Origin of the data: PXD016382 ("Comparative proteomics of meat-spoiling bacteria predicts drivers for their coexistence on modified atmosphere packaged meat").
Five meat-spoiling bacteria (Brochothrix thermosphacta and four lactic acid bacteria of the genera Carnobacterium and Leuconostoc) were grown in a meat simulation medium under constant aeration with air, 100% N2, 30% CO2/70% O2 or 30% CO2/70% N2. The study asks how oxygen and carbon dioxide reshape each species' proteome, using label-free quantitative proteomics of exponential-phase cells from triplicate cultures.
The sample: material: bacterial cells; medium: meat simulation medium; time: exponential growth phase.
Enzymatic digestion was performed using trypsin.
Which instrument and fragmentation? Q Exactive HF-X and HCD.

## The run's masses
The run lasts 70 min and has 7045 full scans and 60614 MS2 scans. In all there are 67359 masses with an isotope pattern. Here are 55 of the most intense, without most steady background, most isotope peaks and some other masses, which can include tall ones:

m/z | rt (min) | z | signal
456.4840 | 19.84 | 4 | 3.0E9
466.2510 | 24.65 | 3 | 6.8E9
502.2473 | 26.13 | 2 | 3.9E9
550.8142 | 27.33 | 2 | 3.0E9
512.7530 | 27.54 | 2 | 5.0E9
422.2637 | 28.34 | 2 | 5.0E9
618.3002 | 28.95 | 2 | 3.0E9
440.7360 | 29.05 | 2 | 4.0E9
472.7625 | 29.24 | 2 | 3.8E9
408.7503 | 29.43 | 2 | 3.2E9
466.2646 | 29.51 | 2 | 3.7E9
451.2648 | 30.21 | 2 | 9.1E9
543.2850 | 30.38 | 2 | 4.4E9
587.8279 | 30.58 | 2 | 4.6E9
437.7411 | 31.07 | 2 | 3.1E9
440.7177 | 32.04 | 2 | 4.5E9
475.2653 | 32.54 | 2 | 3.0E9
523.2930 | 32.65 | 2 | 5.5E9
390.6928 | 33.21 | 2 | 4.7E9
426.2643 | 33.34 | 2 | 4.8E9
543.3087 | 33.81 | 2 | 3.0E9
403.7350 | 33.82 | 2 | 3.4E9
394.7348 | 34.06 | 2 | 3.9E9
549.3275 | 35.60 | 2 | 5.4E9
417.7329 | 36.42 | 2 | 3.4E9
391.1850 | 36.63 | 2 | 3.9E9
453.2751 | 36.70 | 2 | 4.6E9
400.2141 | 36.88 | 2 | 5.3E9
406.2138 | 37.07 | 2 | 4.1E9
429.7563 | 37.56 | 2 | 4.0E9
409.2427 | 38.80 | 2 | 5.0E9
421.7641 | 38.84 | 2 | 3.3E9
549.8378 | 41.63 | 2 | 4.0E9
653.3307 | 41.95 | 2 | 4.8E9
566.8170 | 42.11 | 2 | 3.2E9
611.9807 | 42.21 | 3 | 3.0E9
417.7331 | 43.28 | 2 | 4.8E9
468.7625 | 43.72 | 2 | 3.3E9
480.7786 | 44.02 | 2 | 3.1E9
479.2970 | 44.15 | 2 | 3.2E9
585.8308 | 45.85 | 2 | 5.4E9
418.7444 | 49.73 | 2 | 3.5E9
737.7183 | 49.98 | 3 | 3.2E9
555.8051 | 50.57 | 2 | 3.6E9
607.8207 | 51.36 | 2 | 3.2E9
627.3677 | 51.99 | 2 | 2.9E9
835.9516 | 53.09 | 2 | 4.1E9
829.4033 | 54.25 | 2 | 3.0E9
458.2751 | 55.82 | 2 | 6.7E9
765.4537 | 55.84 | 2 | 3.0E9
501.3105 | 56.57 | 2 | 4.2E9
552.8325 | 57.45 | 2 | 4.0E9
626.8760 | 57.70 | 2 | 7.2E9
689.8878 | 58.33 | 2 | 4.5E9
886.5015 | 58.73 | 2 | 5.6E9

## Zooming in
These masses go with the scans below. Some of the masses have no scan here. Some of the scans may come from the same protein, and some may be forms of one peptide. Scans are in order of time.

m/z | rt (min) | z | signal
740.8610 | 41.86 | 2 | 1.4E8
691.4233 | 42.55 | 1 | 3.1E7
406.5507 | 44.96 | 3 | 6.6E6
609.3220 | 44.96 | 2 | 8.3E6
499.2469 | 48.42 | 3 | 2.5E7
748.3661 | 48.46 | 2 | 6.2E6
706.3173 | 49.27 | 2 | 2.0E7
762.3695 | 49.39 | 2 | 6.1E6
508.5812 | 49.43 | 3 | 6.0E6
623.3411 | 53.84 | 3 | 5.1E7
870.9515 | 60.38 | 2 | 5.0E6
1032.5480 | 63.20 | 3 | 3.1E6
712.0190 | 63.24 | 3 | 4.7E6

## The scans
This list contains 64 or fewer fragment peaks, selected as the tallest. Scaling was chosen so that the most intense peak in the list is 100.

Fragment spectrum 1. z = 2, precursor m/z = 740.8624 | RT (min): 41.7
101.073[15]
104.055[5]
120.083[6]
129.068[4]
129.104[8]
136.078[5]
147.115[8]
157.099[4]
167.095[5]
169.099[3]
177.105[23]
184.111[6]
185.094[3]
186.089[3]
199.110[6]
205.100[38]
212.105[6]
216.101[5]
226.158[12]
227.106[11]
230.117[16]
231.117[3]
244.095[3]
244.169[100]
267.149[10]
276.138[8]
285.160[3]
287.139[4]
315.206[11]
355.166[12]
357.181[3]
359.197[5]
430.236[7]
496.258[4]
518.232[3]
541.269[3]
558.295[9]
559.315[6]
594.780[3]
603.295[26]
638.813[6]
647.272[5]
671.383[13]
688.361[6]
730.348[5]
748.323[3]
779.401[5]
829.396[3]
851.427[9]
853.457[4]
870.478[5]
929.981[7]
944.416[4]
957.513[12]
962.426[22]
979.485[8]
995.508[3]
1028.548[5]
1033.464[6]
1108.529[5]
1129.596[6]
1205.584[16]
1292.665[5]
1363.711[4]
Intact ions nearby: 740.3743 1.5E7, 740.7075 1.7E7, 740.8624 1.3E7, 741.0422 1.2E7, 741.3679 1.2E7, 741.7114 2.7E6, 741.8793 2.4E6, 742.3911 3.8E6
Matches:
  GFAPEQYETVDPK - 0.99
Protein: Sucrose phosphorylase (gtfA, A0A9Q3SZL5)
Peak identities: 101.073: Q immonium, 120.083: F immonium, 129.104: y1-H2O+, 136.078: Y immonium, 147.115: y1+, 169.099: internal AP, 177.105: a2+, 199.110: internal PE-CO, 205.100: b2+, 226.158: y2-H2O+, 227.106: internal PE, 244.169: y2+, 276.138: b3+, 355.166: internal PEQ, 359.197: y3+, 518.232: internal PEQY, 559.315: y5+, 594.780: y10-NH3++, 603.295: y10++, 638.813: y11++, 647.272: internal PEQYE, 688.361: y6+, 748.323: internal PEQYET, 851.427: y7+, 979.485: y8+, 1108.529: y9+, 1205.584: y10+

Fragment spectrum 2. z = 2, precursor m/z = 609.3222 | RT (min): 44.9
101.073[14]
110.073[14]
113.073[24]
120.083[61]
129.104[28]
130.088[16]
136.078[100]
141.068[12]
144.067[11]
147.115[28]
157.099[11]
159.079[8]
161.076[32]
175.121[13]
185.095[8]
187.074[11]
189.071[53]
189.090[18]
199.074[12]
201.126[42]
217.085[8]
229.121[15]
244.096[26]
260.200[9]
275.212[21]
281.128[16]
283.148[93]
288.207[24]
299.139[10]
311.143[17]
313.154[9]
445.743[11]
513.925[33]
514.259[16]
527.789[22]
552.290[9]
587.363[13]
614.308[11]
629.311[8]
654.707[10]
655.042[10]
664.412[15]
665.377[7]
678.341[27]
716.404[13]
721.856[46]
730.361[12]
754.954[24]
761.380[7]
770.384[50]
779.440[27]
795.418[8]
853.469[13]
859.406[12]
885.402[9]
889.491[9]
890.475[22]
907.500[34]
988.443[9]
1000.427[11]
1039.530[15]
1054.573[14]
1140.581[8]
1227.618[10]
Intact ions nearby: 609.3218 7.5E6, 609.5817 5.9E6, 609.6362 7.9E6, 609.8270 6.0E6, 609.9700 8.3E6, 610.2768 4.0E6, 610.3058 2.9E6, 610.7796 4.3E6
Matches:
  YFQDFLEKK - 0.99
Protein: Sucrose phosphorylase (gtfA, A0A9Q3SZL5)
Peak identities: 101.073: Q immonium, 120.083: F immonium, 129.104: y1-H2O+, 130.088: y1-NH3+, 136.078: Y immonium, 147.115: y1+, 275.212: y2+, 283.148: a2+, 311.143: b2+, 445.743: y7-NH3++, 527.789: y8++, 664.412: y5+, 779.440: y6+, 889.491: y7-H2O+, 890.475: y7-NH3+, 907.500: y7+, 1054.573: y8+
Likely co-fragmented peptide: GMVPSGASTGEHEAVELR, charge 3, m/z 609.64; its peaks: 175.121: y1+, 189.071: b2+, 288.207: y2+, 587.363: y5+, 716.404: y6+, 853.469: y7+, 1039.530: y9+, 1140.581: y10+, 1227.618: y11+

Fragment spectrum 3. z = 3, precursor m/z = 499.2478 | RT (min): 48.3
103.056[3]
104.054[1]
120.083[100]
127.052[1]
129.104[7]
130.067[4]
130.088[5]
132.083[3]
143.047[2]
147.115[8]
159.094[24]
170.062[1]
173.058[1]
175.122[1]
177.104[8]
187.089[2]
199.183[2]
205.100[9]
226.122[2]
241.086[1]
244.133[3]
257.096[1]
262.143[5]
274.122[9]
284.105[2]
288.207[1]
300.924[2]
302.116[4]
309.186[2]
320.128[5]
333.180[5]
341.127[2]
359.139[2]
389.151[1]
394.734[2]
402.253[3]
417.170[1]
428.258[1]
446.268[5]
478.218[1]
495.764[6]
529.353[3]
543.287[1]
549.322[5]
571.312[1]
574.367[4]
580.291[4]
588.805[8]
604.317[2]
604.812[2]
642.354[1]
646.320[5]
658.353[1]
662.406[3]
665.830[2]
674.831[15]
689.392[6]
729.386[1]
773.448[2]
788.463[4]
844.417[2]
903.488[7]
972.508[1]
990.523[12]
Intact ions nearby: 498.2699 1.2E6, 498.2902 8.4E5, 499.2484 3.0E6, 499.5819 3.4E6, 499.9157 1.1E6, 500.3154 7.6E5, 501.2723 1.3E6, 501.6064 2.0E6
Matches:
  FGDWSDVDKLADK - 0.99
Protein: Sucrose phosphorylase (gtfA, A0A9Q3SZL5)
Peak identities: 120.083: F immonium, 129.104: y1-H2O+, 130.088: y1-NH3+, 147.115: y1+, 159.094: W immonium, 173.058: internal GD, 177.104: a2+, 187.089: b2-H2O+, 205.100: b2+, 244.133: y2-H2O+, 262.143: y2+, 274.122: internal WS, 302.116: b3-H2O+, 320.128: b3+, 333.180: y3+, 359.139: internal GDW, 389.151: internal DWS, 394.734: y7++, 417.170: internal SDVD, 428.258: y4-H2O+, 446.268: y4+, 495.764: y9++, 574.367: y5+, 580.291: y10-NH3++, 588.805: y10++, 646.320: y11++, 665.830: y12-H2O++, 674.831: y12++, 689.392: y6+, 788.463: y7+, 903.488: y8+, 972.508: y9-H2O+, 990.523: y9+

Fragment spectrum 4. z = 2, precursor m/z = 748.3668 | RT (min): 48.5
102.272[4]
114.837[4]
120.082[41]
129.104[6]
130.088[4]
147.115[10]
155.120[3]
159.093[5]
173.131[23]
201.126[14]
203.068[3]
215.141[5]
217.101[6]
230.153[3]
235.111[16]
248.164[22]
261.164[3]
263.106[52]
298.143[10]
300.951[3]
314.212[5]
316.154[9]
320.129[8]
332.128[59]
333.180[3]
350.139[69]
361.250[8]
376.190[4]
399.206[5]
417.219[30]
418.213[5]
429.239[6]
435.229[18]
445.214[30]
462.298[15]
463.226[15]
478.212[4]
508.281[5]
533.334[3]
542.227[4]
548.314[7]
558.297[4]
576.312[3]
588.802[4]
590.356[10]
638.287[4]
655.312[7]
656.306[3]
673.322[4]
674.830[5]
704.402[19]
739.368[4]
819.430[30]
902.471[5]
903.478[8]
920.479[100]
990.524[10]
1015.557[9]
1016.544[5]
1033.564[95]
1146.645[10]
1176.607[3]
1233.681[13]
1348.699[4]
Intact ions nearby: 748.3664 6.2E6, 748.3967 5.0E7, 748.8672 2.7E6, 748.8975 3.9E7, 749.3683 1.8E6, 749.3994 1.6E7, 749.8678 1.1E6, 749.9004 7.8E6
The same neutral mass as scan 3, at another charge and at about the same time. Shared peaks include scan 3's b3+, y1+, y3+, y8+, y9+, y10++ and y12++.
Matches:
  FGDWSDVDKLADK - 0.85
Protein: Sucrose phosphorylase (gtfA, A0A9Q3SZL5)
Peak identities: 120.082: F immonium, 129.104: y1-H2O+, 130.088: y1-NH3+, 147.115: y1+, 159.093: W immonium, 316.154: y3-NH3+, 320.129: b3+, 333.180: y3+, 429.239: y4-NH3+, 588.802: y10++, 674.830: y12++, 739.368: parent-H2O++, 903.478: y8+, 990.524: y9+, 1176.607: y10+
Likely co-fragmented peptide: FDSILTDNGATITK, charge 2, m/z 748.40; its peaks: 248.164: y2+, 263.106: b2+, 350.139: b3+, 361.250: y3+, 462.298: y4+, 463.226: b4+, 533.334: y5+, 576.312: b5+, 590.356: y6+, 704.402: y7+, 819.430: y8+, 920.479: y9+, 1033.564: y10+, 1146.645: y11+, 1233.681: y12+

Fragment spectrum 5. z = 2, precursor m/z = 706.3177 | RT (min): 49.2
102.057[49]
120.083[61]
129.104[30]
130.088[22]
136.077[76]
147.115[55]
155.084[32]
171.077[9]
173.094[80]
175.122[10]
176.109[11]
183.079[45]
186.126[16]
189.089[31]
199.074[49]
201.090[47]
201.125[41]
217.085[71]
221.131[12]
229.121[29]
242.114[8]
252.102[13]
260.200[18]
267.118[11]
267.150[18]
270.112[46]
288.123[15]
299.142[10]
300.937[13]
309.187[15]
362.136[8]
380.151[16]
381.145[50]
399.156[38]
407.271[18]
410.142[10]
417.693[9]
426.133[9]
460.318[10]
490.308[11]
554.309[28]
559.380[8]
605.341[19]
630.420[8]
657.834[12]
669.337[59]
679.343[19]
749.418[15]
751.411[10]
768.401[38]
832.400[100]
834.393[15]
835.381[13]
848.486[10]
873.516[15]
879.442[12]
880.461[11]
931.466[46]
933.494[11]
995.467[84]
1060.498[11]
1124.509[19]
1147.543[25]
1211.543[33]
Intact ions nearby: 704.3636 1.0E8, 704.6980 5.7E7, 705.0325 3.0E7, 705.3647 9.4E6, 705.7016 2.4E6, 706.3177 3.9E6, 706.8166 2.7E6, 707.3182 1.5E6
Matches:
  EASEYYDM[Oxidation]FLK - 0.99
Protein: Sucrose phosphorylase (gtfA, A0A9Q3SZL5)
Peak identities: 102.057: a1+, 120.083: F immonium, 129.104: y1-H2O+, 130.088: y1-NH3+, 136.077: Y immonium, 147.115: y1+, 173.094: a2+, 183.079: b2-H2O+, 189.089: internal SE-CO, 199.074: internal SE-H2O, 201.090: b2+, 217.085: internal SE, 260.200: y2+, 270.112: b3-H2O+, 288.123: b3+, 362.136: internal SEY-H2O, 380.151: internal SEY, 399.156: b4-H2O+, 407.271: y3+, 410.142: internal DM[Oxidation]F, 490.308: y4-CH4SO+, 554.309: y4+, 605.341: y5-CH4SO+, 669.337: y5+, 768.401: y6-CH4SO+, 832.400: y6+, 931.466: y7-CH4SO+, 995.467: y7+, 1124.509: y8+, 1147.543: y9-CH4SO+, 1211.543: y9+

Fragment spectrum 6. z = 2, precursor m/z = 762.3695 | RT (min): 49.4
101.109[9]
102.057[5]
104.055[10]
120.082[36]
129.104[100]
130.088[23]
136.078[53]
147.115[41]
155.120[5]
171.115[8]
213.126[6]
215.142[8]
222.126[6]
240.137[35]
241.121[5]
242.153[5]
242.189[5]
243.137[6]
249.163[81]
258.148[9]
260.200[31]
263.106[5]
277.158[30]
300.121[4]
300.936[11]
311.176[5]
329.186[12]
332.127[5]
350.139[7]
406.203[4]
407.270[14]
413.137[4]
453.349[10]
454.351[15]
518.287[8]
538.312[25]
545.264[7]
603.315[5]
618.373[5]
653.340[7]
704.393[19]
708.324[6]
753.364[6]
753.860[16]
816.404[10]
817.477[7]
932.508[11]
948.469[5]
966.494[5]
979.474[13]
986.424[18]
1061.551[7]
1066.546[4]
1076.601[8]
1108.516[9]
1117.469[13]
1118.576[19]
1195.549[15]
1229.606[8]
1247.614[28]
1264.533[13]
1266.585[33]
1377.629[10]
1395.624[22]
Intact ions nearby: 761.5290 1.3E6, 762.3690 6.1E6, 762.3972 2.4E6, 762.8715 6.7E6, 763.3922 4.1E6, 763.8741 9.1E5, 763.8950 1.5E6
Relative to scan 5, the neutral mass is about 112.10 Da heavier. Shared peaks include that scan's y1+, y2+ and y3+.
Matches:
  KEASEYYDMFLK - 0.99
Protein: Sucrose phosphorylase (gtfA, A0A9Q3SZL5)
Peak identities: 101.109: a1+, 102.057: E immonium, 104.055: M immonium, 120.082: F immonium, 129.104: y1-H2O+, 130.088: y1-NH3+, 136.078: Y immonium, 147.115: y1+, 240.137: b2-H2O+, 241.121: b2-NH3+, 242.189: y2-H2O+, 258.148: b2+, 260.200: y2+, 311.176: b3-H2O+, 329.186: b3+, 407.270: y3+, 538.312: y4+, 545.264: b5+, 653.340: y5+, 708.324: b6+, 753.364: parent-H2O++, 753.860: parent-NH3++, 816.404: y6+, 979.474: y7+, 986.424: b8+, 1108.516: y8+, 1117.469: b9+, 1195.549: y9+, 1264.533: b10+, 1266.585: y10+, 1377.629: b11+, 1395.624: y11+
Likely co-fragmented peptide: YLEGEDISVEELK, charge 2, m/z 762.39; its peaks: 277.158: b2+, 406.203: b3+, 518.287: y4+, 704.393: y6+, 817.477: y7+, 932.508: y8+, 1061.551: y9+, 1118.576: y10+, 1247.614: y11+

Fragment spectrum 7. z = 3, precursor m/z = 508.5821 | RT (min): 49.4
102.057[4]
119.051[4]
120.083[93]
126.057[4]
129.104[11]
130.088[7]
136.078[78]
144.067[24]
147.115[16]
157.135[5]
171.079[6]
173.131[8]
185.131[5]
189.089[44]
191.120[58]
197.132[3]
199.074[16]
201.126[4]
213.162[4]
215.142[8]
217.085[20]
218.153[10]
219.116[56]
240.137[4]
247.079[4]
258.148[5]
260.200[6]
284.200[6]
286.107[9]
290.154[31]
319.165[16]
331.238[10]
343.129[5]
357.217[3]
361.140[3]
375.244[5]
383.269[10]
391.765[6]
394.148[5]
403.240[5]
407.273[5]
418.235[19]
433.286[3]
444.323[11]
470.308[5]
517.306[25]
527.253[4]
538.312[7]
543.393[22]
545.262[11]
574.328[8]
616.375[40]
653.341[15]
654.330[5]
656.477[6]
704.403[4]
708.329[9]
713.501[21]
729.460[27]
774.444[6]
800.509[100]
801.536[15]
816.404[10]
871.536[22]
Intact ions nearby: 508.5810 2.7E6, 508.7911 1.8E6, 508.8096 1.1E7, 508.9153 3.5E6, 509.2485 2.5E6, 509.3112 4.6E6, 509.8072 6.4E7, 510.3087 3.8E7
The same neutral mass as scan 6, in a different charge state and at about the same time. The peaks in common include scan 6's b5+, b6+, y1+, y2+, y3+, y4+, y5+ and y6+.
Matches:
  KEASEYYDMFLK - 0.99
Protein: Sucrose phosphorylase (gtfA, A0A9Q3SZL5)
Peak identities: 102.057: E immonium, 120.083: F immonium, 129.104: y1-H2O+, 130.088: y1-NH3+, 136.078: Y immonium, 147.115: y1+, 240.137: b2-H2O+, 258.148: b2+, 260.200: y2+, 394.148: internal DMF, 407.273: y3+, 527.253: b5-H2O+, 538.312: y4+, 545.262: b5+, 653.341: y5+, 708.329: b6+, 816.404: y6+
Likely co-fragmented peptide: DTSGIVLLAK, charge 2, m/z 508.81; its peaks: 217.085: b2+, 218.153: y2+, 331.238: y3+, 361.140: b4+, 444.323: y4+, 543.393: y5+, 656.477: y6+, 713.501: y7+

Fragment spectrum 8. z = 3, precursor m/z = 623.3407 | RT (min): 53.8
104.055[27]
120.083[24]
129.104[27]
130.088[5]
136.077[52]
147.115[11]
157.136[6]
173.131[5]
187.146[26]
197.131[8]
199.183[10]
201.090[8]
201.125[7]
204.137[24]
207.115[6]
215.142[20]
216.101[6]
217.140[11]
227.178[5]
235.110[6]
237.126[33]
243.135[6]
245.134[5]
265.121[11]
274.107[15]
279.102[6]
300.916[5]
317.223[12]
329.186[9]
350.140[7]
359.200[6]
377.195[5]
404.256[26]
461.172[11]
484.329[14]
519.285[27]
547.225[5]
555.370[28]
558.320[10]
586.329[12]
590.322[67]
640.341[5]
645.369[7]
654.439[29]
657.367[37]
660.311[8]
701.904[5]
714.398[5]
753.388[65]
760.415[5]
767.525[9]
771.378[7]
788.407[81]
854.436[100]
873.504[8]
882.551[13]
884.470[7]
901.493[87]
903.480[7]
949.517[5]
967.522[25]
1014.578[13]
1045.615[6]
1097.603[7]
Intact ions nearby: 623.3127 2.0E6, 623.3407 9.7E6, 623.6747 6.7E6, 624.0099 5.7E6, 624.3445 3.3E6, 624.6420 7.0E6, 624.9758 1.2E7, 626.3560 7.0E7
Matches:
  KLTNEAMLITYADSLGK - 0.99
Protein: Sucrose phosphorylase (gtfA, A0A9Q3SZL5)
Peak identities: 104.055: M immonium, 129.104: y1-H2O+, 130.088: y1-NH3+, 136.077: Y immonium, 147.115: y1+, 173.131: internal SL-CO, 187.146: internal LT-CO, 197.131: internal LT-H2O, 199.183: internal LI-CO, 201.090: internal EA, 201.125: internal SL, 204.137: y2+, 207.115: internal YA-CO, 215.142: internal LT, 216.101: internal TN, 217.140: internal ML-CO, 227.178: internal LI, 235.110: internal YA, 237.126: internal TY-CO, 245.134: internal ML, 265.121: internal TY, 274.107: internal ADS, 317.223: y3+, 329.186: b6++, 350.140: internal YAD, 377.195: y7++, 404.256: y4+, 519.285: y5+, 558.320: b10++, 586.329: b5+, 590.322: y6+, 640.341: b6-NH3+, 657.367: b6+, 753.388: y7+, 760.415: a7+, 771.378: b7-NH3+, 788.407: b7+, 854.436: y8+, 873.504: a8+, 884.470: b8-NH3+, 901.493: b8+, 949.517: y9-H2O+, 967.522: y9+, 1014.578: b9+

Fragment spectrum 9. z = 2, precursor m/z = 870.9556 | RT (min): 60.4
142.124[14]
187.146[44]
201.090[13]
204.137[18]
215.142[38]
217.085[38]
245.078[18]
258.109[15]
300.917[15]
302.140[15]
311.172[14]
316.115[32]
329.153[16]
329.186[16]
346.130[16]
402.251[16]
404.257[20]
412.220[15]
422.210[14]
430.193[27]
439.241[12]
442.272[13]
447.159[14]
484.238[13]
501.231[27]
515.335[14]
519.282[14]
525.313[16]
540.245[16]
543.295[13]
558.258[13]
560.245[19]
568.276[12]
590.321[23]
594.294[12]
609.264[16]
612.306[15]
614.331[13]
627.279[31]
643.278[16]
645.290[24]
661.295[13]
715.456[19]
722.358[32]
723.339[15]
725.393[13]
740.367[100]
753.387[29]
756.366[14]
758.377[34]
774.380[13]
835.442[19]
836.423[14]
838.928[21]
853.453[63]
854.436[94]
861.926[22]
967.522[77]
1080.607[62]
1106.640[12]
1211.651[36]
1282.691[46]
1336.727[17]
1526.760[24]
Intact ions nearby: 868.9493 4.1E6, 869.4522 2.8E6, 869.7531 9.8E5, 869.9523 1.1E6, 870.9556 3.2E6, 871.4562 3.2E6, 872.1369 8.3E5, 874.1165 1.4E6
Matches:
  LTN[Deamidated]EAMLITYADSLGK - 0.30
Protein: Sucrose phosphorylase (gtfA, A0A9Q3SZL5), if the peptide is right
Peak identities: 187.146: a2+, 204.137: y2+, 215.142: b2+, 316.115: internal N[Deamidated]EA, 346.130: internal TN[Deamidated]E, 404.257: y4+, 447.159: internal N[Deamidated]EAM, 519.282: y5+, 590.321: y6+, 643.278: b6-H2O+, 661.295: b6+, 753.387: y7+, 756.366: b7-H2O+, 774.380: b7+, 836.423: y8-H2O+, 854.436: y8+, 967.522: y9+, 1080.607: y10+, 1211.651: y11+, 1282.691: y12+, 1526.760: y14+

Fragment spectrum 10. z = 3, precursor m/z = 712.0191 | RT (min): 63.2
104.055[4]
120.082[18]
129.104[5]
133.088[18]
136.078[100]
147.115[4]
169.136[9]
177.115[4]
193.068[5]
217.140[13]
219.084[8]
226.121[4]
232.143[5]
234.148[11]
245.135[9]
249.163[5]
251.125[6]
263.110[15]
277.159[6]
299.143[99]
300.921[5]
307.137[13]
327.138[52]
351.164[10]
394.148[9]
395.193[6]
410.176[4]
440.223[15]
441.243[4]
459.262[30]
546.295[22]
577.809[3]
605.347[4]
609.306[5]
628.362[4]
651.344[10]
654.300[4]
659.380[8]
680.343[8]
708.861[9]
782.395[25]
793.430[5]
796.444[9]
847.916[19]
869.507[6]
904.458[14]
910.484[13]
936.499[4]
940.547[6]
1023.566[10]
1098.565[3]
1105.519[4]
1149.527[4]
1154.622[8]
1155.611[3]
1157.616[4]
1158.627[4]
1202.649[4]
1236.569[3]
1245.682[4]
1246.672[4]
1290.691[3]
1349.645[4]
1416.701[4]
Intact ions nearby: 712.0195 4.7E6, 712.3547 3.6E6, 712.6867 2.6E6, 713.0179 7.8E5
Matches:
  YYLMFDFMLNHISPQSK - 0.99
Protein: Sucrose phosphorylase (gtfA, A0A9Q3SZL5)
Peak identities: 104.055: M immonium, 120.082: F immonium, 129.104: y1-H2O+, 136.078: Y immonium, 147.115: y1+, 217.140: internal LM-CO, 226.121: internal PQ, 234.148: y2+, 245.135: internal LM, 249.163: internal YL-CO, 277.159: internal YL, 299.143: a2+, 327.138: b2+, 394.148: internal MFD, 410.176: internal FDF, 440.223: b3+, 459.262: y4+, 546.295: y5+, 577.809: y10++, 651.344: y11++, 659.380: y6+, 708.861: y12++, 782.395: y13++, 796.444: y7+, 847.916: y14++, 904.458: y15++, 910.484: y8+, 1023.566: y9+, 1154.622: y10+, 1416.701: y12+

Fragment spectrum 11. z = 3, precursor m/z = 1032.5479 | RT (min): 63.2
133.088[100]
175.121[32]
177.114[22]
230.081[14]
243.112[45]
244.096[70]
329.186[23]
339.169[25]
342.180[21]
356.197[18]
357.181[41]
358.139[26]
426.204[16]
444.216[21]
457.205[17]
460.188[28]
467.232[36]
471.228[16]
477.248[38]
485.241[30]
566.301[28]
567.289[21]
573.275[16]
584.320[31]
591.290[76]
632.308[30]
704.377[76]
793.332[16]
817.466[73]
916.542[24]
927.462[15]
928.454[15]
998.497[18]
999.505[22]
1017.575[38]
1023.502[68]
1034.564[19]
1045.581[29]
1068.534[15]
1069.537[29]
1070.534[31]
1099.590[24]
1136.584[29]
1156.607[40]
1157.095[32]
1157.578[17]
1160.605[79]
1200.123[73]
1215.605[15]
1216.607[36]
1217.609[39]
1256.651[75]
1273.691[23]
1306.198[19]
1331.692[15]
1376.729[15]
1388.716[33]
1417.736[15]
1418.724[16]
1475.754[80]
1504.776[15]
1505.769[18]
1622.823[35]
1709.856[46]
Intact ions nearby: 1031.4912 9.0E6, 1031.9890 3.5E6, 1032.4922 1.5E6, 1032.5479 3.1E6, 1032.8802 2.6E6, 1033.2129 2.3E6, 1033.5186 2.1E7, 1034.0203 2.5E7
Matches:
  ELNQVLSN[Deamidated]ELNGVVGGVHVLPFFPSTGDR - 0.50
  ELNQVLSNELN[Deamidated]GVVGGVHVLPFFPSTGDR - 0.35
Same sequence; the site is what is uncertain.
Protein: Sucrose phosphorylase (gtfA, A0A9Q3SZL5)
Peak identities, taking the likeliest candidate: 175.121: y1+, 329.186: a3+, 339.169: b3-H2O+, 342.180: internal NQV, 356.197: internal LNQ, 357.181: b3+, 467.232: b4-H2O+, 485.241: b4+, 566.301: b5-H2O+, 567.289: b5-NH3+, 632.308: y6+, 1023.502: y9+, 1034.564: y20++, 1136.584: y10+, 1156.607: y22++, 1200.123: y23++, 1256.651: y24++, 1306.198: y25++, 1418.724: y27-NH3++

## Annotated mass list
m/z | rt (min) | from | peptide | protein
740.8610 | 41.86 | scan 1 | GFAPEQYETVDPK | gtfA
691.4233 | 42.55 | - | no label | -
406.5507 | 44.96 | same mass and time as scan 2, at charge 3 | YFQDFLEKK | gtfA
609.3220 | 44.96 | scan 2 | YFQDFLEKK | gtfA
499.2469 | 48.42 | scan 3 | FGDWSDVDKLADK | gtfA
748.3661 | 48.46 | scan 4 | FGDWSDVDKLADK | gtfA
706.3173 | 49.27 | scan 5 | EASEYYDM[Oxidation]FLK | gtfA
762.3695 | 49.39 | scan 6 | KEASEYYDMFLK | gtfA
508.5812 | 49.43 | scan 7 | KEASEYYDMFLK | gtfA
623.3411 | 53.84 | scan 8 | KLTNEAMLITYADSLGK | gtfA
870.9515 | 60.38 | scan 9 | LTN[Deamidated]EAMLITYADSLGK (only a guess) | gtfA, if the peptide is right
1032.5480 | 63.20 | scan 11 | ELNQVLSN[Deamidated]ELNGVVGGVHVLPFFPSTGDR (site uncertain) | gtfA
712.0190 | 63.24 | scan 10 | YYLMFDFMLNHISPQSK | gtfA

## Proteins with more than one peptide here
- Scans 1, 2, 3, 4, 5, 6, 7, 8, 10 and 11: 8 peptides of Sucrose phosphorylase (gtfA, A0A9Q3SZL5). These scans cover residues 3-19 and 23-114 of its 483 residues. Scan 9 may belong here too.